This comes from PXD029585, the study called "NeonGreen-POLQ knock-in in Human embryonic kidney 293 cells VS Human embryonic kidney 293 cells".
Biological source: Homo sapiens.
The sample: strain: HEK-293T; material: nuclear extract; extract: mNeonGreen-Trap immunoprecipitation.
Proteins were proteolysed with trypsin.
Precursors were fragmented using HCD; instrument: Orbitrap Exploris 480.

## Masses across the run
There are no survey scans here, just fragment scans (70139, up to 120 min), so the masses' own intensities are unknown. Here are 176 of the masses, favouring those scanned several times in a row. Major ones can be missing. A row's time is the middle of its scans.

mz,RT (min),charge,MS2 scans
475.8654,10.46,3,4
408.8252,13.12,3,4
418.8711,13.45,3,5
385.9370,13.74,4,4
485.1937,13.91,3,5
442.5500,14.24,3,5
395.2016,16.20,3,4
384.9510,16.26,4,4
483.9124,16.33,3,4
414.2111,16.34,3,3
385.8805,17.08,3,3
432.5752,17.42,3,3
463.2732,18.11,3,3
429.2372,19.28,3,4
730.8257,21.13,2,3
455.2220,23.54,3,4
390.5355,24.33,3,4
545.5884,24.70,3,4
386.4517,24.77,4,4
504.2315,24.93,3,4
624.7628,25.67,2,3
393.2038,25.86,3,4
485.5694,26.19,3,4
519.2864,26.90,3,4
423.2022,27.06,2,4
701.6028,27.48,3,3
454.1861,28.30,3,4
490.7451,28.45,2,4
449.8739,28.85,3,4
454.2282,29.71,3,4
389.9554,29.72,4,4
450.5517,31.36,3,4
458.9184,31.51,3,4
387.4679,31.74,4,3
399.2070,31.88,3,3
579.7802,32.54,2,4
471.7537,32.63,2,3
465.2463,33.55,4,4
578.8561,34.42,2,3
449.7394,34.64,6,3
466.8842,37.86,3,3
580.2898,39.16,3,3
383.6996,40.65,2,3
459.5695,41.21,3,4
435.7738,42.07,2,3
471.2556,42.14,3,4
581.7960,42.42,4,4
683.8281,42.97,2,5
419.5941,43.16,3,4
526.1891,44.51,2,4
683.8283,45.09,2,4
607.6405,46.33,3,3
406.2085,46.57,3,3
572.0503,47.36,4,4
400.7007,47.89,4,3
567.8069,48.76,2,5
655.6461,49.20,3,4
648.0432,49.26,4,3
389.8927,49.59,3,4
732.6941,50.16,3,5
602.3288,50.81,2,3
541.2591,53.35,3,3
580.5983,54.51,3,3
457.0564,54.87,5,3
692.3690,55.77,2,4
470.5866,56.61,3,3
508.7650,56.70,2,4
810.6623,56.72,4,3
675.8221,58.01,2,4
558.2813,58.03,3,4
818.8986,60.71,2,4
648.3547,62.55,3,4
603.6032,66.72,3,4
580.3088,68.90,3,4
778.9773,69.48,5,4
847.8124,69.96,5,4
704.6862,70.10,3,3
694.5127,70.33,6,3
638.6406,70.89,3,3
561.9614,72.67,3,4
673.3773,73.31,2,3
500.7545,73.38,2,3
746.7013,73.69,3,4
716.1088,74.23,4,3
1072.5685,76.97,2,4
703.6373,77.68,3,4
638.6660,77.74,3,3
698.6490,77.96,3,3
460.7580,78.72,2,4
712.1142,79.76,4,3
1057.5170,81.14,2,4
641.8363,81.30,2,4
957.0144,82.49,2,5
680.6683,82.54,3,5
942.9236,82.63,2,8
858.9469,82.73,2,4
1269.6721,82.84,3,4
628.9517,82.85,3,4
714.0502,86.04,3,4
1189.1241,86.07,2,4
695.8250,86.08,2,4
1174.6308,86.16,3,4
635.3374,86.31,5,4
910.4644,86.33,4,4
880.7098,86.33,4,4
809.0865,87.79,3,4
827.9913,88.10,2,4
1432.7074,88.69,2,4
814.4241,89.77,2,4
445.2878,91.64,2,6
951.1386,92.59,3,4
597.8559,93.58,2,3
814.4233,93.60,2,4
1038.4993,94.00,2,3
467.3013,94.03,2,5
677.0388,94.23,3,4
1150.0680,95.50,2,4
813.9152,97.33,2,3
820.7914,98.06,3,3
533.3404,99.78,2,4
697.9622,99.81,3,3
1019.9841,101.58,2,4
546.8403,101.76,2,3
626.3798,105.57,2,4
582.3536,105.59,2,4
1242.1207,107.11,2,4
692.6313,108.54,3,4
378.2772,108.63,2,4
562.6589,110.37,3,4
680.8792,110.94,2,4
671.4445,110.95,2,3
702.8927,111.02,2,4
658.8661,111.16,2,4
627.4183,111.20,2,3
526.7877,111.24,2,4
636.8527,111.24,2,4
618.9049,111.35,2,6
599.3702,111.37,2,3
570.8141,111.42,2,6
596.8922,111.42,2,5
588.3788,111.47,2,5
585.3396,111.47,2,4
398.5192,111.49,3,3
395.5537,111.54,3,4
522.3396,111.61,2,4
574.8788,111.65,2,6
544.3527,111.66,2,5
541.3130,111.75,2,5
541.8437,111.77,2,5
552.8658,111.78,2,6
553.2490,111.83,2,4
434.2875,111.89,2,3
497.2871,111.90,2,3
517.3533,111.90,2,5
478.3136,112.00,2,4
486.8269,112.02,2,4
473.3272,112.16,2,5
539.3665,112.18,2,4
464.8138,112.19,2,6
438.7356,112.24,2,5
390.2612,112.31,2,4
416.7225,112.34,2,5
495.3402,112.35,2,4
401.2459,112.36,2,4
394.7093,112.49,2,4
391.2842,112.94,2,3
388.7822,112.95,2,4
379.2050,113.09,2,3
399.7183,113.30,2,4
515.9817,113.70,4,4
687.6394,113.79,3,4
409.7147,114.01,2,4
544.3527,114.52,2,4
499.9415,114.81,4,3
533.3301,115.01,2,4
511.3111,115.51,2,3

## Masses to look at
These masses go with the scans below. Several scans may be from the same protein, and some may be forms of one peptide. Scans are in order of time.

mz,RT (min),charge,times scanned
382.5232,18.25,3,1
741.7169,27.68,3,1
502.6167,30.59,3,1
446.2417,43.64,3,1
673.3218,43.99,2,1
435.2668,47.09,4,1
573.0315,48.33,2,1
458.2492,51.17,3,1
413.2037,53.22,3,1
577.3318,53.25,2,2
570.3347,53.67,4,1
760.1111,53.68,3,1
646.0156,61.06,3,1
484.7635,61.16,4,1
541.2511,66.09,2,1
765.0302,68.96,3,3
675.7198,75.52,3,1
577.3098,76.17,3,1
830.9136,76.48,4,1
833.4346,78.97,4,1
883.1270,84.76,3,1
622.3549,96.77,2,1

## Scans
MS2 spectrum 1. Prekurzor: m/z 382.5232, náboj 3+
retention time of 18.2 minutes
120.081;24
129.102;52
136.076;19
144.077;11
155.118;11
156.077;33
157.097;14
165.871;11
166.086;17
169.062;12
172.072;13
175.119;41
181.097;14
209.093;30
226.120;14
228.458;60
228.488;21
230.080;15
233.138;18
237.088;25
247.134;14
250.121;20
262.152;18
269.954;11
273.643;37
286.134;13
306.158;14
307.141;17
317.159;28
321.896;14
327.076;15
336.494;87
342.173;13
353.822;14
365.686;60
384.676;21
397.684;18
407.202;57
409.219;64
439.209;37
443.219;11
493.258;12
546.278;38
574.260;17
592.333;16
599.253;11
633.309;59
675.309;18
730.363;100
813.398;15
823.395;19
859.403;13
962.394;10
Putative IDs:
1) KDNLTMHMR [high]
Labelled peaks:
120.081;24 [?]
129.102;52 [?]
136.076;19 [?]
144.077;11 [?]
155.118;11 [?]
156.077;33 [?]
157.097;14 [?]
165.871;11 [?]
166.086;17 [?]
169.062;12 [?]
172.072;13 [?]
175.119;41 [y1]
181.097;14 [?]
209.093;30 [?]
226.120;14 [b2-H2O]
228.458;60 [?]
228.488;21 [?]
230.080;15 [?]
233.138;18 [?]
237.088;25 [?]
247.134;14 [?]
250.121;20 [?]
262.152;18 [?]
269.954;11 [?]
273.643;37 [?]
286.134;13 [?]
306.158;14 [y2]
307.141;17 [?]
317.159;28 [?]
321.896;14 [?]
327.076;15 [?]
336.494;87 [?]
342.173;13 [?]
353.822;14 [?]
365.686;60 [?]
384.676;21 [?]
397.684;18 [?]
407.202;57 [?]
409.219;64 [?]
439.209;37 [?]
443.219;11 [y3]
493.258;12 [?]
546.278;38 [?]
574.260;17 [y4]
592.333;16 [?]
599.253;11 [?]
633.309;59 [?]
675.309;18 [y5]
730.363;100 [?]
813.398;15 [?]
823.395;19 [?]
859.403;13 [?]
962.394;10 [?]
Probably mixed in: NGVM[Oxidation]PSHFSR (3+), giving b2 172.072, y2 262.152, y3 409.219, y4 546.278, y5 633.309, y6 730.363

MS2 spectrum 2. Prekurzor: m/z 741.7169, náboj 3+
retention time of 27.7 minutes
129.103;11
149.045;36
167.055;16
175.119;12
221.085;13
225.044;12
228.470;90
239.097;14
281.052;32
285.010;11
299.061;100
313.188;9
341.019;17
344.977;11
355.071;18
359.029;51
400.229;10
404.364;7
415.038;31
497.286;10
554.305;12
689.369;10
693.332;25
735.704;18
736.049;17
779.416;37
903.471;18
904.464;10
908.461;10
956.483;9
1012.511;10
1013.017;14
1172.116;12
Putative IDs:
1) QALSTETGKGKDVEPQGPPAGR [high]
Labelled peaks:
129.103;11 [?]
149.045;36 [?]
167.055;16 [?]
175.119;12 [y1]
221.085;13 [?]
225.044;12 [?]
228.470;90 [?]
239.097;14 [?]
281.052;32 [?]
285.010;11 [?]
299.061;100 [?]
313.188;9 [b3]
341.019;17 [?]
344.977;11 [?]
355.071;18 [?]
359.029;51 [?]
400.229;10 [y4]
404.364;7 [?]
415.038;31 [?]
497.286;10 [y5]
554.305;12 [y6]
689.369;10 [?]
693.332;25 [?]
735.704;18 [prec-H2O+++]
736.049;17 [prec-NH3+++]
779.416;37 [y8]
903.471;18 [?]
904.464;10 [?]
908.461;10 [y9]
956.483;9 [b10-NH3]
1012.511;10 [?]
1013.017;14 [?]
1172.116;12 [?]

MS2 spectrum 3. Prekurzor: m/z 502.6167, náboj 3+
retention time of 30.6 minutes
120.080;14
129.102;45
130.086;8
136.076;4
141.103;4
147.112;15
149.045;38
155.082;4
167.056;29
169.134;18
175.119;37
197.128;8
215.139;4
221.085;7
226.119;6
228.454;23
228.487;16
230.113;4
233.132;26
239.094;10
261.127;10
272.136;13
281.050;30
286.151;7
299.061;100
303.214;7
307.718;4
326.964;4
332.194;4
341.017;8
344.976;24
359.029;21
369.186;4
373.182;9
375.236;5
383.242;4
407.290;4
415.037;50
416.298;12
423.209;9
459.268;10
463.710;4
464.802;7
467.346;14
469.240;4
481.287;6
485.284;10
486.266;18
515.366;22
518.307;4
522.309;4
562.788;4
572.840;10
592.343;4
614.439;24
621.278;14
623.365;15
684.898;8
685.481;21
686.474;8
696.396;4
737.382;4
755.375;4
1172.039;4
Putative IDs:
1) M[Oxidation]LTTDDKAVVLKR [very high]
Labelled peaks:
120.080;14 [?]
129.102;45 [?]
130.086;8 [?]
136.076;4 [?]
141.103;4 [?]
147.112;15 [?]
149.045;38 [?]
155.082;4 [?]
167.056;29 [?]
169.134;18 [?]
175.119;37 [y1]
197.128;8 [b2-CH4SO]
215.139;4 [?]
221.085;7 [?]
226.119;6 [?]
228.454;23 [?]
228.487;16 [?]
230.113;4 [?]
233.132;26 [a2]
239.094;10 [?]
261.127;10 [b2]
272.136;13 [?]
281.050;30 [?]
286.151;7 [?]
299.061;100 [?]
303.214;7 [y2]
307.718;4 [y5++]
326.964;4 [?]
332.194;4 [?]
341.017;8 [?]
344.976;24 [?]
359.029;21 [?]
369.186;4 [?]
373.182;9 [?]
375.236;5 [?]
383.242;4 [?]
407.290;4 [y7++]
415.037;50 [?]
416.298;12 [y3]
423.209;9 [?]
459.268;10 [?]
463.710;4 [?]
464.802;7 [y8++]
467.346;14 [?]
469.240;4 [?]
481.287;6 [prec-CH4SO+++]
485.284;10 [?]
486.266;18 [?]
515.366;22 [y4]
518.307;4 [?]
522.309;4 [y9++]
562.788;4 [?]
572.840;10 [y10++]
592.343;4 [?]
614.439;24 [y5]
621.278;14 [?]
623.365;15 [y11++]
684.898;8 [?]
685.481;21 [y6]
686.474;8 [?]
696.396;4 [?]
737.382;4 [?]
755.375;4 [?]
1172.039;4 [?]

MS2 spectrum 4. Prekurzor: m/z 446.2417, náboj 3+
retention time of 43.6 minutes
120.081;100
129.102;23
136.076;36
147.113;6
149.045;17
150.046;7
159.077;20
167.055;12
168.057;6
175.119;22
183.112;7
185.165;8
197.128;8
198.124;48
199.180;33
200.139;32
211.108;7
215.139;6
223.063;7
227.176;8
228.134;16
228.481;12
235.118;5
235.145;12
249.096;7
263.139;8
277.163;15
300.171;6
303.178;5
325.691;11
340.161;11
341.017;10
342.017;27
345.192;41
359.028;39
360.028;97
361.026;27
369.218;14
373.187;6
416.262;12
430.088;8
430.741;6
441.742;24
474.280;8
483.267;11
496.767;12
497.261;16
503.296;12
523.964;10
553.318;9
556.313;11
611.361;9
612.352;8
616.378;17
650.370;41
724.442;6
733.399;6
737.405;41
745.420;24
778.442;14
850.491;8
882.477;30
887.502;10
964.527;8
Putative IDs:
1) DAYVYLKNPPR selected as M+1 [moderate]
Labelled peaks:
120.081;100 [?]
129.102;23 [?]
136.076;36 [imm. Y]
147.113;6 [?]
149.045;17 [?]
150.046;7 [?]
159.077;20 [a2]
167.055;12 [?]
168.057;6 [?]
175.119;22 [y1]
183.112;7 [?]
185.165;8 [?]
197.128;8 [?]
198.124;48 [?]
199.180;33 [?]
200.139;32 [?]
211.108;7 [?]
215.139;6 [?]
223.063;7 [?]
227.176;8 [?]
228.134;16 [?]
228.481;12 [?]
235.118;5 [?]
235.145;12 [?]
249.096;7 [?]
263.139;8 [?]
277.163;15 [?]
300.171;6 [?]
303.178;5 [?]
325.691;11 [?]
340.161;11 [?]
341.017;10 [?]
342.017;27 [?]
345.192;41 [?]
359.028;39 [?]
360.028;97 [?]
361.026;27 [?]
369.218;14 [y3]
373.187;6 [?]
416.262;12 [?]
430.088;8 [?]
430.741;6 [?]
441.742;24 [?]
474.280;8 [?]
483.267;11 [y4]
496.767;12 [?]
497.261;16 [?]
503.296;12 [?]
523.964;10 [?]
553.318;9 [?]
556.313;11 [?]
611.361;9 [y5]
612.352;8 [?]
616.378;17 [?]
650.370;41 [?]
724.442;6 [y6]
733.399;6 [?]
737.405;41 [?]
745.420;24 [?]
778.442;14 [?]
850.491;8 [?]
882.477;30 [?]
887.502;10 [y7]
964.527;8 [?]

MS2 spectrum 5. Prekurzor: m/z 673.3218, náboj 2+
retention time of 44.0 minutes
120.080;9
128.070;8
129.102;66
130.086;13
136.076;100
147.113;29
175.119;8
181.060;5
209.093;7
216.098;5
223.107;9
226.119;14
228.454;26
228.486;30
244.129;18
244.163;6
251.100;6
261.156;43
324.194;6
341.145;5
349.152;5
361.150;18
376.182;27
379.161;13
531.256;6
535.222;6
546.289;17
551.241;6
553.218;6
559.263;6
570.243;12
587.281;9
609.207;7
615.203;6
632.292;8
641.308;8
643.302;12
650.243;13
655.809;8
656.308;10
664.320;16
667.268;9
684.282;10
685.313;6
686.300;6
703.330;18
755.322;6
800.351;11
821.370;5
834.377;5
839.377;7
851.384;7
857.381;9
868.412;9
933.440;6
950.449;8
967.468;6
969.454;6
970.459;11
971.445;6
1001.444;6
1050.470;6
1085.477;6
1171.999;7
Putative IDs: no confident match

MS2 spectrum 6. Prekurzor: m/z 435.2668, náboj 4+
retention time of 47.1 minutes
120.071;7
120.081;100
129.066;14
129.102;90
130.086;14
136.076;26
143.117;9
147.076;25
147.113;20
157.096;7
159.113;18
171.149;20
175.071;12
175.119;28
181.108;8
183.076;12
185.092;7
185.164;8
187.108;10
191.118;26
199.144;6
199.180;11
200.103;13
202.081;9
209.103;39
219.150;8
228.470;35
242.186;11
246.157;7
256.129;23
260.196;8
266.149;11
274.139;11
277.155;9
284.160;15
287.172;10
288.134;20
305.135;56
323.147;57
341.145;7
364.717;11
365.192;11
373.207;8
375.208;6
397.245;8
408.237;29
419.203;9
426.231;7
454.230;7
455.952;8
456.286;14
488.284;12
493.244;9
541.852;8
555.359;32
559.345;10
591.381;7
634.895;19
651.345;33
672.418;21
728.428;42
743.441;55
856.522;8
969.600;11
Putative IDs:
1) SSVVPSVILKPENIKK [very high]
Labelled peaks:
120.071;7 [?]
120.081;100 [?]
129.066;14 [?]
129.102;90 [y1-H2O]
130.086;14 [y1-NH3]
136.076;26 [?]
143.117;9 [?]
147.076;25 [a2]
147.113;20 [y1]
157.096;7 [?]
159.113;18 [?]
171.149;20 [?]
175.071;12 [b2]
175.119;28 [?]
181.108;8 [?]
183.076;12 [?]
185.092;7 [?]
185.164;8 [?]
187.108;10 [?]
191.118;26 [?]
199.144;6 [?]
199.180;11 [?]
200.103;13 [?]
202.081;9 [?]
209.103;39 [?]
219.150;8 [?]
228.470;35 [?]
242.186;11 [?]
246.157;7 [?]
256.129;23 [b3-H2O]
260.196;8 [?]
266.149;11 [?]
274.139;11 [b3]
277.155;9 [?]
284.160;15 [?]
287.172;10 [?]
288.134;20 [?]
305.135;56 [?]
323.147;57 [?]
341.145;7 [?]
364.717;11 [y6++]
365.192;11 [?]
373.207;8 [b4]
375.208;6 [?]
397.245;8 [?]
408.237;29 [?]
419.203;9 [?]
426.231;7 [?]
454.230;7 [?]
455.952;8 [y12+++]
456.286;14 [?]
488.284;12 [?]
493.244;9 [?]
541.852;8 [y9++]
555.359;32 [?]
559.345;10 [?]
591.381;7 [y10++]
634.895;19 [y11++]
651.345;33 [?]
672.418;21 [?]
728.428;42 [y6]
743.441;55 [?]
856.522;8 [y7]
969.600;11 [y8]

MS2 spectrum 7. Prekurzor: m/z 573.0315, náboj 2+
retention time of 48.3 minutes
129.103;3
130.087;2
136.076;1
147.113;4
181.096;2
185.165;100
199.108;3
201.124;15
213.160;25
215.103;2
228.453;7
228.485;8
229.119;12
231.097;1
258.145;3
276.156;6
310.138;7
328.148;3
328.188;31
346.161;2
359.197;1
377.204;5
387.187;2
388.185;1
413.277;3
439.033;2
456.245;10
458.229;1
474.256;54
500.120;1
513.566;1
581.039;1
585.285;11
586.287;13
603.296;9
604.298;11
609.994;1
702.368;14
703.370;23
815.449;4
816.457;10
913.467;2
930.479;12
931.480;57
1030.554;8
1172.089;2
Putative IDs: not identified

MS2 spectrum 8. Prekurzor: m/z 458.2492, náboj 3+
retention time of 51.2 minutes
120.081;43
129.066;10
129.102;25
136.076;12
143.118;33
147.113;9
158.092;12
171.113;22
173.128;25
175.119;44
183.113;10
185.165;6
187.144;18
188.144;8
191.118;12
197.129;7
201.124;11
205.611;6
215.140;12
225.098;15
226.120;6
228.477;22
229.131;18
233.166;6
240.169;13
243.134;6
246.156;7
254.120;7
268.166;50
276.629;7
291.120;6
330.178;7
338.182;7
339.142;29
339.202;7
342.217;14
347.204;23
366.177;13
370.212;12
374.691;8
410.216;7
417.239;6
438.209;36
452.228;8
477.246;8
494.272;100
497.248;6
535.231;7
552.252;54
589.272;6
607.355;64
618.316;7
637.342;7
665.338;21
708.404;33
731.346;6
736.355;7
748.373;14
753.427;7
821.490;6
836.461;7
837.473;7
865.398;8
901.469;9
Putative IDs:
1) HSNVNLTIFTAR [very high]
Labelled peaks:
120.081;43 [imm. F]
129.066;10 [?]
129.102;25 [?]
136.076;12 [?]
143.118;33 [?]
147.113;9 [?]
158.092;12 [y1-NH3]
171.113;22 [?]
173.128;25 [?]
175.119;44 [y1]
183.113;10 [?]
185.165;6 [?]
187.144;18 [int(LT-CO)]
188.144;8 [?]
191.118;12 [?]
197.129;7 [int(LT-H2O)]
201.124;11 [?]
205.611;6 [?]
215.140;12 [int(LT)]
225.098;15 [b2]
226.120;6 [?]
228.477;22 [?]
229.131;18 [y2-NH3]
233.166;6 [?]
240.169;13 [?]
243.134;6 [?]
246.156;7 [y2]
254.120;7 [?]
268.166;50 [?]
276.629;7 [b5++]
291.120;6 [?]
330.178;7 [y3-NH3]
338.182;7 [?]
339.142;29 [b3]
339.202;7 [?]
342.217;14 [?]
347.204;23 [y3]
366.177;13 [?]
370.212;12 [?]
374.691;8 [b7-H2O++]
410.216;7 [a4]
417.239;6 [?]
438.209;36 [b4]
452.228;8 [?]
477.246;8 [y4-NH3]
494.272;100 [y4]
497.248;6 [?]
535.231;7 [b5-NH3]
552.252;54 [b5]
589.272;6 [?]
607.355;64 [y5]
618.316;7 [?]
637.342;7 [a6]
665.338;21 [b6]
708.404;33 [y6]
731.346;6 [?]
736.355;7 [?]
748.373;14 [b7-H2O]
753.427;7 [?]
821.490;6 [y7]
836.461;7 [?]
837.473;7 [?]
865.398;8 [?]
901.469;9 [?]

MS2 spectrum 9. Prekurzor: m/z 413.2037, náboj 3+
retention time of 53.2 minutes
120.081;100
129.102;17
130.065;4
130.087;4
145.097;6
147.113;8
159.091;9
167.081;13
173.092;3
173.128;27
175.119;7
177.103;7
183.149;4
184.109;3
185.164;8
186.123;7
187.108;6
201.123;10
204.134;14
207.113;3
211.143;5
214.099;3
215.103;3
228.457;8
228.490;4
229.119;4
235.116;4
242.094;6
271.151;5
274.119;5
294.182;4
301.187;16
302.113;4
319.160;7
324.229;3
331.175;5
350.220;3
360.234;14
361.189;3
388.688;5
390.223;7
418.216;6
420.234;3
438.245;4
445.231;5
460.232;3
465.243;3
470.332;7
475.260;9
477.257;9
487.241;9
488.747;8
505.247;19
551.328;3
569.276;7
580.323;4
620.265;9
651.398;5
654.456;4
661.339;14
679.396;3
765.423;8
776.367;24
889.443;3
Putative IDs: no confident match

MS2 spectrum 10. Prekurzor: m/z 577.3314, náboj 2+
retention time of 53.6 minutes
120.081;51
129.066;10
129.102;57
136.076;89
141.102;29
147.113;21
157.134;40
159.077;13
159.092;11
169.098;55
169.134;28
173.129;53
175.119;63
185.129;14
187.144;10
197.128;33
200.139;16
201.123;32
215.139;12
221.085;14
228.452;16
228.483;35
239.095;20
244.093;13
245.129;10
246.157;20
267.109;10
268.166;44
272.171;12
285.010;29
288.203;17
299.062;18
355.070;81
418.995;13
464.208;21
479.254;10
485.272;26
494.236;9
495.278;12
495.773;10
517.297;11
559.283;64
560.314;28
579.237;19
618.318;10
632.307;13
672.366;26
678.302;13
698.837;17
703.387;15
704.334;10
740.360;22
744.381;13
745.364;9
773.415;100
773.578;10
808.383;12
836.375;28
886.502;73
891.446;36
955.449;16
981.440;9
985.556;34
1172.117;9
Putative IDs:
1) APVITLPSEAR [very high]
Labelled peaks:
120.081;51 [?]
129.066;10 [?]
129.102;57 [?]
136.076;89 [?]
141.102;29 [a2]
147.113;21 [?]
157.134;40 [?]
159.077;13 [?]
159.092;11 [?]
169.098;55 [b2]
169.134;28 [?]
173.129;53 [?]
175.119;63 [y1]
185.129;14 [?]
187.144;10 [?]
197.128;33 [?]
200.139;16 [?]
201.123;32 [?]
215.139;12 [?]
221.085;14 [?]
228.452;16 [?]
228.483;35 [?]
239.095;20 [?]
244.093;13 [?]
245.129;10 [?]
246.157;20 [y2]
267.109;10 [?]
268.166;44 [b3]
272.171;12 [?]
285.010;29 [?]
288.203;17 [?]
299.062;18 [?]
355.070;81 [?]
418.995;13 [?]
464.208;21 [?]
479.254;10 [?]
485.272;26 [?]
494.236;9 [?]
495.278;12 [?]
495.773;10 [?]
517.297;11 [?]
559.283;64 [y5]
560.314;28 [?]
579.237;19 [?]
618.318;10 [?]
632.307;13 [?]
672.366;26 [y6]
678.302;13 [?]
698.837;17 [?]
703.387;15 [?]
704.334;10 [?]
740.360;22 [?]
744.381;13 [?]
745.364;9 [?]
773.415;100 [y7]
773.578;10 [?]
808.383;12 [?]
836.375;28 [?]
886.502;73 [y8]
891.446;36 [?]
955.449;16 [?]
981.440;9 [?]
985.556;34 [y9]
1172.117;9 [?]
Probably mixed in: KGADIM[Oxidation]YTGTVDCWR (3+), giving y3 464.208, b5 485.272, y4 579.237, b6 632.307, y5 678.302, y7 836.375

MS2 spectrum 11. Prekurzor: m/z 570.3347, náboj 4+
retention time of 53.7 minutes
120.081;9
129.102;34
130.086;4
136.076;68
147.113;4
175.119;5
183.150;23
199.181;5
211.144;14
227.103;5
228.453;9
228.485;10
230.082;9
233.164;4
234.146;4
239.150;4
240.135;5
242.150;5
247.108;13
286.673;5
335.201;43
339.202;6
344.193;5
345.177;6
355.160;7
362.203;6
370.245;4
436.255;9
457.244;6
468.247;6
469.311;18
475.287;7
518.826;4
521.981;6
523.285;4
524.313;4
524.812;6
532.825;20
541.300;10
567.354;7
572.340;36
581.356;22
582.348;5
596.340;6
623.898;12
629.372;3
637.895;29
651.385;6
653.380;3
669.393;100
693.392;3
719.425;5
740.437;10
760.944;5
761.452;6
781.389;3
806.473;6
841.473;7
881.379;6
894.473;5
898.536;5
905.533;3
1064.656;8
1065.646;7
Putative IDs:
1) KQLVKPEQLPIYTAPPLQSK [very high]
Labelled peaks:
120.081;9 [b2-H2O++]
129.102;34 [y1-H2O]
130.086;4 [y1-NH3]
136.076;68 [imm. Y]
147.113;4 [y1]
175.119;5 [?]
183.150;23 [int(LP-CO)]
199.181;5 [?]
211.144;14 [int(LP)]
227.103;5 [int(PE)]
228.453;9 [?]
228.485;10 [?]
230.082;9 [?]
233.164;4 [?]
234.146;4 [y2]
239.150;4 [b2-H2O]
240.135;5 [b2-NH3]
242.150;5 [int(QL)]
247.108;13 [?]
286.673;5 [y5++]
335.201;43 [y6++]
339.202;6 [int(QLP)]
344.193;5 [y3-H2O]
345.177;6 [y3-NH3]
355.160;7 [int(PEQ)]
362.203;6 [y3]
370.245;4 [b3]
436.255;9 [int(PPLQ)]
457.244;6 [?]
468.247;6 [int(PEQL)]
469.311;18 [b4]
475.287;7 [y4]
518.826;4 [?]
521.981;6 [?]
523.285;4 [int(PPLQS)]
524.313;4 [b9-NH3++]
524.812;6 [?]
532.825;20 [b9++]
541.300;10 [?]
567.354;7 [?]
572.340;36 [y5]
581.356;22 [b10++]
582.348;5 [?]
596.340;6 [?]
623.898;12 [?]
629.372;3 [?]
637.895;29 [b11++]
651.385;6 [y6-H2O]
653.380;3 [?]
669.393;100 [y6]
693.392;3 [?]
719.425;5 [b12++]
740.437;10 [y7]
760.944;5 [b13-H2O++]
761.452;6 [b13-H2O++ isotope]
781.389;3 [?]
806.473;6 [b7-NH3]
841.473;7 [y8]
881.379;6 [?]
894.473;5 [?]
898.536;5 [?]
905.533;3 [?]
1064.656;8 [b9]
1065.646;7 [?]

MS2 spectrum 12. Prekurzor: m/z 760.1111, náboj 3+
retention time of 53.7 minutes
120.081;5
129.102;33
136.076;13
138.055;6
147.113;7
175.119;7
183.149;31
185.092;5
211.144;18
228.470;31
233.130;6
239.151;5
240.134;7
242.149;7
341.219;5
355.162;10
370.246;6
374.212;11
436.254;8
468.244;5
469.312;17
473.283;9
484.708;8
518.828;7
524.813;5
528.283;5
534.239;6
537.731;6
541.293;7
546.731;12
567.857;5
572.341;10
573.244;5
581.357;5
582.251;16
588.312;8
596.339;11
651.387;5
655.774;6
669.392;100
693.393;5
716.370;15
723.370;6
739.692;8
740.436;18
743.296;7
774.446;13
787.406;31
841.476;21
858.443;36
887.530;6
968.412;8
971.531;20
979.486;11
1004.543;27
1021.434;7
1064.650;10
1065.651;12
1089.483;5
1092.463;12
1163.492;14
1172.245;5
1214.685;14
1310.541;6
The same neutral mass as scan 11, in a different charge state and at about the same time. Recurring here: scan 11's b4, b9, b10++, y1, y5, y6, y7 and y8.
Putative IDs:
1) KQLVKPEQLPIYTAPPLQSK [very high]
Labelled peaks:
120.081;5 [b2-H2O++]
129.102;33 [y1-H2O]
136.076;13 [imm. Y]
138.055;6 [?]
147.113;7 [y1]
175.119;7 [?]
183.149;31 [?]
185.092;5 [?]
211.144;18 [?]
228.470;31 [?]
233.130;6 [?]
239.151;5 [b2-H2O]
240.134;7 [b2-NH3]
242.149;7 [?]
341.219;5 [int(QLV)]
355.162;10 [int(PEQ)]
370.246;6 [b3]
374.212;11 [?]
436.254;8 [int(PPLQ)]
468.244;5 [int(PEQL)]
469.312;17 [b4]
473.283;9 [?]
484.708;8 [?]
518.828;7 [?]
524.813;5 [?]
528.283;5 [?]
534.239;6 [?]
537.731;6 [?]
541.293;7 [?]
546.731;12 [?]
567.857;5 [?]
572.341;10 [y5]
573.244;5 [?]
581.357;5 [b10++]
582.251;16 [?]
588.312;8 [?]
596.339;11 [?]
651.387;5 [y6-H2O]
655.774;6 [?]
669.392;100 [y6]
693.393;5 [?]
716.370;15 [?]
723.370;6 [?]
739.692;8 [?]
740.436;18 [y7]
743.296;7 [?]
774.446;13 [?]
787.406;31 [?]
841.476;21 [y8]
858.443;36 [?]
887.530;6 [?]
968.412;8 [?]
971.531;20 [?]
979.486;11 [?]
1004.543;27 [y9]
1021.434;7 [?]
1064.650;10 [b9]
1065.651;12 [b9 isotope]
1089.483;5 [?]
1092.463;12 [?]
1163.492;14 [?]
1172.245;5 [?]
1214.685;14 [y11]
1310.541;6 [?]
Probably mixed in: ADRDESSPYAAM[Oxidation]LAAQDVAQR (3+), giving y1 175.119, y4 473.283, y5 588.312, y6 716.370, y7 787.406, y8 858.443, y9 971.531, b10 1092.463, b11 1163.492, b12 1310.541

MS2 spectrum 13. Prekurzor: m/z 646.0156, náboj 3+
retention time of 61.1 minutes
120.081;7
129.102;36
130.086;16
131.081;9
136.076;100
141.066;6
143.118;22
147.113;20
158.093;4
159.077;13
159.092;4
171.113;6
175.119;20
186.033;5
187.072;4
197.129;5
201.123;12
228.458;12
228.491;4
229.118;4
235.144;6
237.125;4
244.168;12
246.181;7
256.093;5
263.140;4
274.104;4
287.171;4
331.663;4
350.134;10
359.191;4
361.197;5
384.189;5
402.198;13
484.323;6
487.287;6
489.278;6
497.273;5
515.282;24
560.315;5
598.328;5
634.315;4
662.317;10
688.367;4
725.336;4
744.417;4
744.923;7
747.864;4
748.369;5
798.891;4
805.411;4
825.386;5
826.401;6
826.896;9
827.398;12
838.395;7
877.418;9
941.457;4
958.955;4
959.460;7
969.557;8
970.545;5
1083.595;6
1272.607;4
Putative IDs:
1) DAYVYLKNPPRDFLPK [very high]
Labelled peaks:
120.081;7 [imm. F]
129.102;36 [y1-H2O]
130.086;16 [y1-NH3]
131.081;9 [?]
136.076;100 [imm. Y]
141.066;6 [?]
143.118;22 [?]
147.113;20 [y1]
158.093;4 [?]
159.077;13 [a2]
159.092;4 [?]
171.113;6 [?]
175.119;20 [?]
186.033;5 [?]
187.072;4 [b2]
197.129;5 [?]
201.123;12 [?]
228.458;12 [?]
228.491;4 [?]
229.118;4 [?]
235.144;6 [?]
237.125;4 [?]
244.168;12 [y2]
246.181;7 [?]
256.093;5 [?]
263.140;4 [?]
274.104;4 [?]
287.171;4 [?]
331.663;4 [?]
350.134;10 [b3]
359.191;4 [?]
361.197;5 [?]
384.189;5 [?]
402.198;13 [?]
484.323;6 [?]
487.287;6 [y4-NH3]
489.278;6 [?]
497.273;5 [?]
515.282;24 [?]
560.315;5 [?]
598.328;5 [?]
634.315;4 [?]
662.317;10 [?]
688.367;4 [?]
725.336;4 [b6]
744.417;4 [y12++]
744.923;7 [y12++ isotope]
747.864;4 [?]
748.369;5 [?]
798.891;4 [?]
805.411;4 [?]
825.386;5 [?]
826.401;6 [?]
826.896;9 [?]
827.398;12 [?]
838.395;7 [?]
877.418;9 [?]
941.457;4 [?]
958.955;4 [?]
959.460;7 [?]
969.557;8 [y8]
970.545;5 [?]
1083.595;6 [y9]
1272.607;4 [?]

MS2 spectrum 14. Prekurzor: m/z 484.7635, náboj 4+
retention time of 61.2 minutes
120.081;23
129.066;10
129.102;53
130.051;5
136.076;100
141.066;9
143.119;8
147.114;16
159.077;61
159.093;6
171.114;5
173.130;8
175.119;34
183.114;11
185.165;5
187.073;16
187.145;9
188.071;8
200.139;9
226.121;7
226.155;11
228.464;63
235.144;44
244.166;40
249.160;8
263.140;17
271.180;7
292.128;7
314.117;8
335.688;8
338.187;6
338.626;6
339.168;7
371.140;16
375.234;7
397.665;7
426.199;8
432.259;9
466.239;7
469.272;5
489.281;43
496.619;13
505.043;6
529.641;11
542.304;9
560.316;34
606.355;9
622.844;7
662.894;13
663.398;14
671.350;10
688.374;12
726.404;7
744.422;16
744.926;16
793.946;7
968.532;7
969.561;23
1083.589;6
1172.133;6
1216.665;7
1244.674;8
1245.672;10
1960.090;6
Same neutral mass as scan 13, at another charge and at about the same time. Shared peaks include scan 13's b2, y1, y2, y8, y9 and y12++.
Putative IDs:
1) DAYVYLKNPPRDFLPK [very high]
Labelled peaks:
120.081;23 [imm. F]
129.066;10 [?]
129.102;53 [y1-H2O]
130.051;5 [?]
136.076;100 [imm. Y]
141.066;9 [?]
143.119;8 [?]
147.114;16 [y1]
159.077;61 [a2]
159.093;6 [?]
171.114;5 [?]
173.130;8 [?]
175.119;34 [?]
183.114;11 [?]
185.165;5 [?]
187.073;16 [b2]
187.145;9 [?]
188.071;8 [?]
200.139;9 [?]
226.121;7 [?]
226.155;11 [y2-H2O]
228.464;63 [?]
235.144;44 [?]
244.166;40 [y2]
249.160;8 [?]
263.140;17 [?]
271.180;7 [?]
292.128;7 [?]
314.117;8 [?]
335.688;8 [?]
338.187;6 [?]
338.626;6 [?]
339.168;7 [?]
371.140;16 [?]
375.234;7 [?]
397.665;7 [?]
426.199;8 [?]
432.259;9 [?]
466.239;7 [?]
469.272;5 [?]
489.281;43 [?]
496.619;13 [y12+++]
505.043;6 [?]
529.641;11 [y13+++]
542.304;9 [y9++]
560.316;34 [?]
606.355;9 [y10++]
622.844;7 [?]
662.894;13 [y11++]
663.398;14 [y11++ isotope]
671.350;10 [?]
688.374;12 [?]
726.404;7 [?]
744.422;16 [y12++]
744.926;16 [y12++ isotope]
793.946;7 [y13++]
968.532;7 [?]
969.561;23 [y8]
1083.589;6 [y9]
1172.133;6 [?]
1216.665;7 [?]
1244.674;8 [?]
1245.672;10 [?]
1960.090;6 [?]

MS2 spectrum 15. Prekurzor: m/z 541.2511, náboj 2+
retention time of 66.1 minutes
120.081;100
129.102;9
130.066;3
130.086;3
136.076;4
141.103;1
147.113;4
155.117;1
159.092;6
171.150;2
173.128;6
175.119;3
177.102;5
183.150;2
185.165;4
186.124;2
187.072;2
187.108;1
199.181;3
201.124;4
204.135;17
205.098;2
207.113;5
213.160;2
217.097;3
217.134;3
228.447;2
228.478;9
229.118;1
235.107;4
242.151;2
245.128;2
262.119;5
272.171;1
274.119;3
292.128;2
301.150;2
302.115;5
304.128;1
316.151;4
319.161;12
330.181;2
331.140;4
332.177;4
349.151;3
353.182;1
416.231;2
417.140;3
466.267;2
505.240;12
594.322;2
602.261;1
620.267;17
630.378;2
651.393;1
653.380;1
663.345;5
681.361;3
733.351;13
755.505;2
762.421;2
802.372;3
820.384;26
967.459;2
Putative IDs:
1) GGFSLDWDGK [very high]
Labelled peaks:
120.081;100 [imm. F]
129.102;9 [y1-H2O]
130.066;3 [?]
130.086;3 [y1-NH3]
136.076;4 [?]
141.103;1 [?]
147.113;4 [y1]
155.117;1 [?]
159.092;6 [imm. W]
171.150;2 [?]
173.128;6 [int(SL-CO)]
175.119;3 [?]
177.102;5 [int(GF-CO)]
183.150;2 [?]
185.165;4 [?]
186.124;2 [y2-H2O]
187.072;2 [?]
187.108;1 [y2-NH3]
199.181;3 [?]
201.124;4 [int(SL)]
204.135;17 [y2]
205.098;2 [int(GF)]
207.113;5 [int(FS-CO)]
213.160;2 [?]
217.097;3 [int(FS-H2O)]
217.134;3 [?]
228.447;2 [?]
228.478;9 [?]
229.118;1 [int(LD)]
235.107;4 [int(FS)]
242.151;2 [?]
245.128;2 [?]
262.119;5 [b3]
272.171;1 [?]
274.119;3 [int(DW-CO)]
292.128;2 [int(GFS)]
301.150;2 [y3-H2O]
302.115;5 [int(DW)]
304.128;1 [?]
316.151;4 [int(SLD)]
319.161;12 [y3]
330.181;2 [?]
331.140;4 [b4-H2O]
332.177;4 [?]
349.151;3 [b4]
353.182;1 [?]
416.231;2 [?]
417.140;3 [int(DWD)]
466.267;2 [?]
505.240;12 [y4]
594.322;2 [?]
602.261;1 [y5-H2O]
620.267;17 [y5]
630.378;2 [?]
651.393;1 [?]
653.380;1 [?]
663.345;5 [?]
681.361;3 [?]
733.351;13 [y6]
755.505;2 [?]
762.421;2 [?]
802.372;3 [y7-H2O]
820.384;26 [y7]
967.459;2 [y8]

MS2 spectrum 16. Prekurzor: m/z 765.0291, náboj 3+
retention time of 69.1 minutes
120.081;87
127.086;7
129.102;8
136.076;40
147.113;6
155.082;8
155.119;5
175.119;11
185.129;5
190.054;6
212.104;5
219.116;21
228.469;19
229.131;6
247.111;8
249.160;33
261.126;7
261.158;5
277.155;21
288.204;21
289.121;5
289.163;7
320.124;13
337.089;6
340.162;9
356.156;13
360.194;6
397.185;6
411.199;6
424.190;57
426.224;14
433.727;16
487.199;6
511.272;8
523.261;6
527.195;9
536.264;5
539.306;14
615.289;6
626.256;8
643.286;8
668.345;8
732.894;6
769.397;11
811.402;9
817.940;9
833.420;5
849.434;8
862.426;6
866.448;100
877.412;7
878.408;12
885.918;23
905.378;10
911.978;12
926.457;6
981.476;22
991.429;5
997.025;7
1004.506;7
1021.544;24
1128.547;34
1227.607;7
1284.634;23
Putative IDs:
1) YIM[Oxidation]VPSGNMGVFDPTEIHNR [very high]
Labelled peaks:
120.081;87 [imm. F]
127.086;7 [?]
129.102;8 [?]
136.076;40 [imm. Y]
147.113;6 [?]
155.082;8 [?]
155.119;5 [?]
175.119;11 [y1]
185.129;5 [?]
190.054;6 [?]
212.104;5 [?]
219.116;21 [int(M[Oxidation]V-CO)]
228.469;19 [?]
229.131;6 [?]
247.111;8 [int(M[Oxidation]V)]
249.160;33 [a2]
261.126;7 [int(IM[Oxidation])]
261.158;5 [?]
277.155;21 [b2]
288.204;21 [?]
289.121;5 [?]
289.163;7 [y2]
320.124;13 [?]
337.089;6 [?]
340.162;9 [?]
356.156;13 [int(PSGN)]
360.194;6 [b3-CH4SO]
397.185;6 [?]
411.199;6 [?]
424.190;57 [b3]
426.224;14 [y3]
433.727;16 [y7++]
487.199;6 [int(PSGNM)]
511.272;8 [?]
523.261;6 [b4]
527.195;9 [?]
536.264;5 [?]
539.306;14 [y4]
615.289;6 [?]
626.256;8 [?]
643.286;8 [?]
668.345;8 [y5]
732.894;6 [?]
769.397;11 [y6]
811.402;9 [?]
817.940;9 [?]
833.420;5 [?]
849.434;8 [?]
862.426;6 [?]
866.448;100 [y7]
877.412;7 [y16-NH3++]
878.408;12 [b8]
885.918;23 [y16++]
905.378;10 [?]
911.978;12 [?]
926.457;6 [?]
981.476;22 [y8]
991.429;5 [b9-H2O]
997.025;7 [?]
1004.506;7 [?]
1021.544;24 [?]
1128.547;34 [y9]
1227.607;7 [y10]
1284.634;23 [y11]

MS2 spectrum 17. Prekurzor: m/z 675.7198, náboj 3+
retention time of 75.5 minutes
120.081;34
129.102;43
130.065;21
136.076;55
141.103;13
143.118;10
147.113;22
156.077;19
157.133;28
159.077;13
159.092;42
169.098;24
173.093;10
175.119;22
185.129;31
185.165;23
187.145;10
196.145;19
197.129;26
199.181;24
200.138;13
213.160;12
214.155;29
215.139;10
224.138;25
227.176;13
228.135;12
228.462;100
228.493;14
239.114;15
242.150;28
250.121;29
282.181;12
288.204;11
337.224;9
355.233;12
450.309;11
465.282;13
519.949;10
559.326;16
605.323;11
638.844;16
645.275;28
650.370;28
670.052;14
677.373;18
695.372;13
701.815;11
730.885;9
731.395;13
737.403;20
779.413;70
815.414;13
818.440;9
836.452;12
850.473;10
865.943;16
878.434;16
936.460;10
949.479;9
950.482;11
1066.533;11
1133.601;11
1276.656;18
Putative IDs:
1) QLILPALGSGKEELNLVCK [very high]
Labelled peaks:
120.081;34 [?]
129.102;43 [y1-H2O]
130.065;21 [?]
136.076;55 [?]
141.103;13 [?]
143.118;10 [?]
147.113;22 [y1]
156.077;19 [?]
157.133;28 [?]
159.077;13 [?]
159.092;42 [?]
169.098;24 [?]
173.093;10 [?]
175.119;22 [?]
185.129;31 [?]
185.165;23 [?]
187.145;10 [?]
196.145;19 [?]
197.129;26 [?]
199.181;24 [?]
200.138;13 [?]
213.160;12 [?]
214.155;29 [a2]
215.139;10 [?]
224.138;25 [b2-H2O]
227.176;13 [?]
228.135;12 [?]
228.462;100 [?]
228.493;14 [?]
239.114;15 [?]
242.150;28 [b2]
250.121;29 [y2]
282.181;12 [int(LPA)]
288.204;11 [?]
337.224;9 [b3-H2O]
355.233;12 [b3]
450.309;11 [b4-H2O]
465.282;13 [?]
519.949;10 [?]
559.326;16 [?]
605.323;11 [?]
638.844;16 [?]
645.275;28 [?]
650.370;28 [?]
670.052;14 [?]
677.373;18 [?]
695.372;13 [y13++]
701.815;11 [?]
730.885;9 [y14++]
731.395;13 [?]
737.403;20 [?]
779.413;70 [y15++]
815.414;13 [?]
818.440;9 [y7]
836.452;12 [?]
850.473;10 [?]
865.943;16 [?]
878.434;16 [?]
936.460;10 [?]
949.479;9 [?]
950.482;11 [?]
1066.533;11 [?]
1133.601;11 [?]
1276.656;18 [y12]

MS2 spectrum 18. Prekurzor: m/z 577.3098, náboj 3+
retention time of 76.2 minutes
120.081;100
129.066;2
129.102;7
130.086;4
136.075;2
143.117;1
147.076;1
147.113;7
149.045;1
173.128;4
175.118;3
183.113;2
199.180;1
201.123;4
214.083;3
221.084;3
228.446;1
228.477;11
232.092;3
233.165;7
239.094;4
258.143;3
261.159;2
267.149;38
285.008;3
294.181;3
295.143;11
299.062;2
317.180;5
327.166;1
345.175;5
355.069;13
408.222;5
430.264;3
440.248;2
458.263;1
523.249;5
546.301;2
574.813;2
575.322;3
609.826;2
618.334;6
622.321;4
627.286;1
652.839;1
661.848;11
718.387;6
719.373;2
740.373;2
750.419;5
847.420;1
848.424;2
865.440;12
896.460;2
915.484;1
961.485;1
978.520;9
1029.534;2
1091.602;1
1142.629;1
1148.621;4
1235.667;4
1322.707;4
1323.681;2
Putative IDs:
1) FFLSSGLIDKVDNFK [very high]
Labelled peaks:
120.081;100 [imm. F]
129.066;2 [?]
129.102;7 [y1-H2O]
130.086;4 [y1-NH3]
136.075;2 [?]
143.117;1 [?]
147.076;1 [?]
147.113;7 [y1]
149.045;1 [?]
173.128;4 [int(LS-CO)]
175.118;3 [?]
183.113;2 [int(LS-H2O)]
199.180;1 [?]
201.123;4 [int(LS)]
214.083;3 [int(SSG-H2O)]
221.084;3 [?]
228.446;1 [?]
228.477;11 [?]
232.092;3 [int(SSG)]
233.165;7 [int(FL-CO)]
239.094;4 [?]
258.143;3 [int(SGL)]
261.159;2 [int(FL)]
267.149;38 [a2]
285.008;3 [?]
294.181;3 [y2]
295.143;11 [b2]
299.062;2 [?]
317.180;5 [?]
327.166;1 [?]
345.175;5 [int(LSSG)]
355.069;13 [?]
408.222;5 [b3]
430.264;3 [?]
440.248;2 [?]
458.263;1 [?]
523.249;5 [y4]
546.301;2 [y9++]
574.813;2 [y10++]
575.322;3 [?]
609.826;2 [y11-NH3++]
618.334;6 [y11++]
622.321;4 [y5]
627.286;1 [?]
652.839;1 [b12-H2O++]
661.848;11 [b12++]
718.387;6 [y13++]
719.373;2 [?]
740.373;2 [?]
750.419;5 [y6]
847.420;1 [y7-H2O]
848.424;2 [y7-NH3]
865.440;12 [y7]
896.460;2 [?]
915.484;1 [?]
961.485;1 [y8-NH3]
978.520;9 [y8]
1029.534;2 [?]
1091.602;1 [y9]
1142.629;1 [?]
1148.621;4 [y10]
1235.667;4 [y11]
1322.707;4 [b12]
1323.681;2 [?]

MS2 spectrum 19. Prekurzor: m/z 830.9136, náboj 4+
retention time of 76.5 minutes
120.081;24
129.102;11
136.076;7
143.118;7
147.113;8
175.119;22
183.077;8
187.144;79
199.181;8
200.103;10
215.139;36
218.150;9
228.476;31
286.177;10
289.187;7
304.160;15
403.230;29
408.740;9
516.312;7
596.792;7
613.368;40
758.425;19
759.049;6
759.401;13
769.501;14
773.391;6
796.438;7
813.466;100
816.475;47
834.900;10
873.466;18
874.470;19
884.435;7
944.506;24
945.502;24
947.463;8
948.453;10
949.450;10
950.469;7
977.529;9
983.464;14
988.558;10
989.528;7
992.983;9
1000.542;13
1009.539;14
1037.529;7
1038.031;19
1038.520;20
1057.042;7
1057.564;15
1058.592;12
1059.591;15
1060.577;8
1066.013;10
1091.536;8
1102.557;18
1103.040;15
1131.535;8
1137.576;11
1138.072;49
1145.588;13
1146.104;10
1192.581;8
Putative IDs:
1) NFDREIGHKNPSAMAVESFMATAPFVQIGR [low]
Labelled peaks:
120.081;24 [imm. F]
129.102;11 [?]
136.076;7 [?]
143.118;7 [?]
147.113;8 [?]
175.119;22 [y1]
183.077;8 [?]
187.144;79 [?]
199.181;8 [?]
200.103;10 [?]
215.139;36 [?]
218.150;9 [?]
228.476;31 [?]
286.177;10 [?]
289.187;7 [?]
304.160;15 [?]
403.230;29 [?]
408.740;9 [y7++]
516.312;7 [?]
596.792;7 [?]
613.368;40 [?]
758.425;19 [?]
759.049;6 [?]
759.401;13 [?]
769.501;14 [?]
773.391;6 [?]
796.438;7 [?]
813.466;100 [?]
816.475;47 [y7]
834.900;10 [b15++]
873.466;18 [?]
874.470;19 [?]
884.435;7 [b16++]
944.506;24 [?]
945.502;24 [?]
947.463;8 [?]
948.453;10 [?]
949.450;10 [?]
950.469;7 [?]
977.529;9 [?]
983.464;14 [b18-H2O++]
988.558;10 [y9]
989.528;7 [?]
992.983;9 [?]
1000.542;13 [?]
1009.539;14 [?]
1037.529;7 [?]
1038.031;19 [?]
1038.520;20 [?]
1057.042;7 [?]
1057.564;15 [?]
1058.592;12 [?]
1059.591;15 [y10]
1060.577;8 [?]
1066.013;10 [b19++]
1091.536;8 [?]
1102.557;18 [?]
1103.040;15 [?]
1131.535;8 [b20++]
1137.576;11 [?]
1138.072;49 [?]
1145.588;13 [?]
1146.104;10 [?]
1192.581;8 [?]

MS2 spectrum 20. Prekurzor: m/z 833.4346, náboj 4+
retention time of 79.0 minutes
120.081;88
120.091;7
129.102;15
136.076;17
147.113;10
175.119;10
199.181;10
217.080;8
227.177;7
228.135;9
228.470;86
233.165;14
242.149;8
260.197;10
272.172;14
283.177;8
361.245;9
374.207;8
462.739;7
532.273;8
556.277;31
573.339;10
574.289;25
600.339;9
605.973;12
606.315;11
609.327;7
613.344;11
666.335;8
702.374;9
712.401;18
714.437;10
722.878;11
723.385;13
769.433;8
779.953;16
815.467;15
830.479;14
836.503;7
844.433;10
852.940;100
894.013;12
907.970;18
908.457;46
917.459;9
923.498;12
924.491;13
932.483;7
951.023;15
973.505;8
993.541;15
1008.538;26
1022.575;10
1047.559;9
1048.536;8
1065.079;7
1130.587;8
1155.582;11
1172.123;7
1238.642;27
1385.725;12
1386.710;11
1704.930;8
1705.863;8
Putative IDs:
1) APAPLYVGPGVSEFIQPYLNSHYKETTVPR [very high]
Labelled peaks:
120.081;88 [imm. F]
120.091;7 [?]
129.102;15 [?]
136.076;17 [imm. Y]
147.113;10 [?]
175.119;10 [y1]
199.181;10 [?]
217.080;8 [int(SE)]
227.177;7 [?]
228.135;9 [y4-NH3++]
228.470;86 [?]
233.165;14 [?]
242.149;8 [int(IQ)]
260.197;10 [?]
272.172;14 [y2]
283.177;8 [?]
361.245;9 [?]
374.207;8 [int(PLY)]
462.739;7 [?]
532.273;8 [?]
556.277;31 [?]
573.339;10 [y5]
574.289;25 [?]
600.339;9 [?]
605.973;12 [?]
606.315;11 [?]
609.327;7 [y10++]
613.344;11 [b6]
666.335;8 [y11++]
702.374;9 [y6]
712.401;18 [b7]
714.437;10 [?]
722.878;11 [y12++]
723.385;13 [y12++ isotope]
769.433;8 [b8]
779.953;16 [?]
815.467;15 [?]
830.479;14 [y7]
836.503;7 [?]
844.433;10 [y14-NH3++]
852.940;100 [y14++]
894.013;12 [?]
907.970;18 [y15-H2O++]
908.457;46 [y15-NH3++]
917.459;9 [?]
923.498;12 [b10]
924.491;13 [?]
932.483;7 [?]
951.023;15 [?]
973.505;8 [y16++]
993.541;15 [y8]
1008.538;26 [?]
1022.575;10 [b11]
1047.559;9 [?]
1048.536;8 [?]
1065.079;7 [?]
1130.587;8 [y9]
1155.582;11 [?]
1172.123;7 [?]
1238.642;27 [b13]
1385.725;12 [b14]
1386.710;11 [?]
1704.930;8 [?]
1705.863;8 [b17-H2O]

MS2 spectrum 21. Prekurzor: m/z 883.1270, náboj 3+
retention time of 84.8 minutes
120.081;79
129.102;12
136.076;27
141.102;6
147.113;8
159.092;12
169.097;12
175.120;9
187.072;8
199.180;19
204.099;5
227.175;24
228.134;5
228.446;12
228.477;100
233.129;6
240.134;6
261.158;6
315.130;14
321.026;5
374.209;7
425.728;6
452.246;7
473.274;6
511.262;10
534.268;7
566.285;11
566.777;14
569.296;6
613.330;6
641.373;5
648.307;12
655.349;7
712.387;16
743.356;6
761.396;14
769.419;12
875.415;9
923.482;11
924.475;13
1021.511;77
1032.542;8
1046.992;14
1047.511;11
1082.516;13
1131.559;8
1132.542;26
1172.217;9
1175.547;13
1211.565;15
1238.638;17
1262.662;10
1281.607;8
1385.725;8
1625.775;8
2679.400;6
Against scan 20, the neutral mass is about 683.35 Da lighter. Recurring here: that scan's b6, b8, b10, b13 and b14. Shifted by that mass, divided by the ion's charge: that scan's y14++ to 511.262 (y8++ here).
Putative IDs:
1) APAPLYVGPGVSEFIQPYLNSHYK [very high]
Labelled peaks:
120.081;79 [imm. F]
129.102;12 [y1-H2O]
136.076;27 [imm. Y]
141.102;6 [a2]
147.113;8 [y1]
159.092;12 [?]
169.097;12 [b2]
175.120;9 [?]
187.072;8 [?]
199.180;19 [?]
204.099;5 [?]
227.175;24 [?]
228.134;5 [int(LN)]
228.446;12 [?]
228.477;100 [?]
233.129;6 [?]
240.134;6 [b3]
261.158;6 [int(FI)]
315.130;14 [?]
321.026;5 [?]
374.209;7 [int(PLY)]
425.728;6 [?]
452.246;7 [?]
473.274;6 [int(PLYV)]
511.262;10 [y8++]
534.268;7 [y4]
566.285;11 [y9-H2O++]
566.777;14 [y9-NH3++]
569.296;6 [?]
613.330;6 [b6]
641.373;5 [?]
648.307;12 [y5]
655.349;7 [?]
712.387;16 [?]
743.356;6 [?]
761.396;14 [y6]
769.419;12 [b8]
875.415;9 [?]
923.482;11 [b10]
924.475;13 [y7]
1021.511;77 [y8]
1032.542;8 [?]
1046.992;14 [?]
1047.511;11 [?]
1082.516;13 [?]
1131.559;8 [y9-H2O]
1132.542;26 [y9-NH3]
1172.217;9 [?]
1175.547;13 [?]
1211.565;15 [?]
1238.638;17 [b13]
1262.662;10 [y10]
1281.607;8 [?]
1385.725;8 [b14]
1625.775;8 [y13]
2679.400;6 [?]

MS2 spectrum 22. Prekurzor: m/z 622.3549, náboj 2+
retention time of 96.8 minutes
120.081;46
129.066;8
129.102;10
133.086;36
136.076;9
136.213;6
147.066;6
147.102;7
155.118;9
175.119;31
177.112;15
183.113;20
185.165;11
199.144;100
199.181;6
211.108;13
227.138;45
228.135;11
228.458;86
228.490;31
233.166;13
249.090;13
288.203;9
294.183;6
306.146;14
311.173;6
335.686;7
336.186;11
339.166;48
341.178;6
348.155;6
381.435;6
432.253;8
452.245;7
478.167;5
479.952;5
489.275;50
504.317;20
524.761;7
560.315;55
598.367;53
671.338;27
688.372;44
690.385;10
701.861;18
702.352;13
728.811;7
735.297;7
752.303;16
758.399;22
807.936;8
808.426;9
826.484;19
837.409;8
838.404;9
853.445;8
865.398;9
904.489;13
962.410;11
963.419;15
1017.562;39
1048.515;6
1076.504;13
Putative IDs: not identified

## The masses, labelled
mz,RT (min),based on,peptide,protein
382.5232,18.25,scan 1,KDNLTMHMR,ZFP64
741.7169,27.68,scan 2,QALSTETGKGKDVEPQGPPAGR,WDR25
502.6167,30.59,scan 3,M[Oxidation]LTTDDKAVVLKR,FOXRED1
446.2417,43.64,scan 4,DAYVYLKNPPR selected as M+1 (uncertain),"APOOL, if the peptide is right"
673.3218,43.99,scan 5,unlabelled,-
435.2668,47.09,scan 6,SSVVPSVILKPENIKK,ORC1
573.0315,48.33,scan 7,unlabelled,-
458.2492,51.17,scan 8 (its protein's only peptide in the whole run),HSNVNLTIFTAR,APOBEC3C (or a close relative) (rests on one peptide)
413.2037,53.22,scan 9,unlabelled,-
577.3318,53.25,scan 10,APVITLPSEAR,ZFP64
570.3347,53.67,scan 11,KQLVKPEQLPIYTAPPLQSK,APOOL
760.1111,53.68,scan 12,KQLVKPEQLPIYTAPPLQSK,APOOL
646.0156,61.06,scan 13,DAYVYLKNPPRDFLPK,APOOL
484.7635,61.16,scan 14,DAYVYLKNPPRDFLPK,APOOL
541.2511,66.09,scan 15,GGFSLDWDGK,FOXRED1
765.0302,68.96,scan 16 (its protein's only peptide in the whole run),YIM[Oxidation]VPSGNMGVFDPTEIHNR,CNIH4 (rests on one peptide)
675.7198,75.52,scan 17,QLILPALGSGKEELNLVCK,RPUSD4
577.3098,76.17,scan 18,FFLSSGLIDKVDNFK,TMEM43
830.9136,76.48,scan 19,NFDREIGHKNPSAMAVESFMATAPFVQIGR (uncertain),"TMEM43, if the peptide is right"
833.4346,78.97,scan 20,APAPLYVGPGVSEFIQPYLNSHYKETTVPR,WDR25
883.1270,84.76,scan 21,APAPLYVGPGVSEFIQPYLNSHYK,WDR25
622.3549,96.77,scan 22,unlabelled,-

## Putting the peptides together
- Scans 1 and 10: 2 peptides of Zinc finger protein 64 (ZFP64, Q9NTW7). These scans cover residues 278-288 and 342-350 of its 645 residues.
- Scans 2, 20 and 21: 3 peptides of WD repeat-containing protein 25 (WDR25, Q64LD2). These scans cover residues 185-236 of its 544 residues.
- Scans 3 and 15: 2 peptides of FAD-dependent oxidoreductase domain-containing protein 1 (FOXRED1, Q96CU9). These scans cover residues 24-33 and 253-265 of its 486 residues.
- Scans 11, 12, 13 and 14: 2 peptides of MICOS complex subunit MIC27 (APOOL, Q6UXV4). These scans cover residues 33-52 and 99-114 of its 268 residues. Scan 4 may belong here too.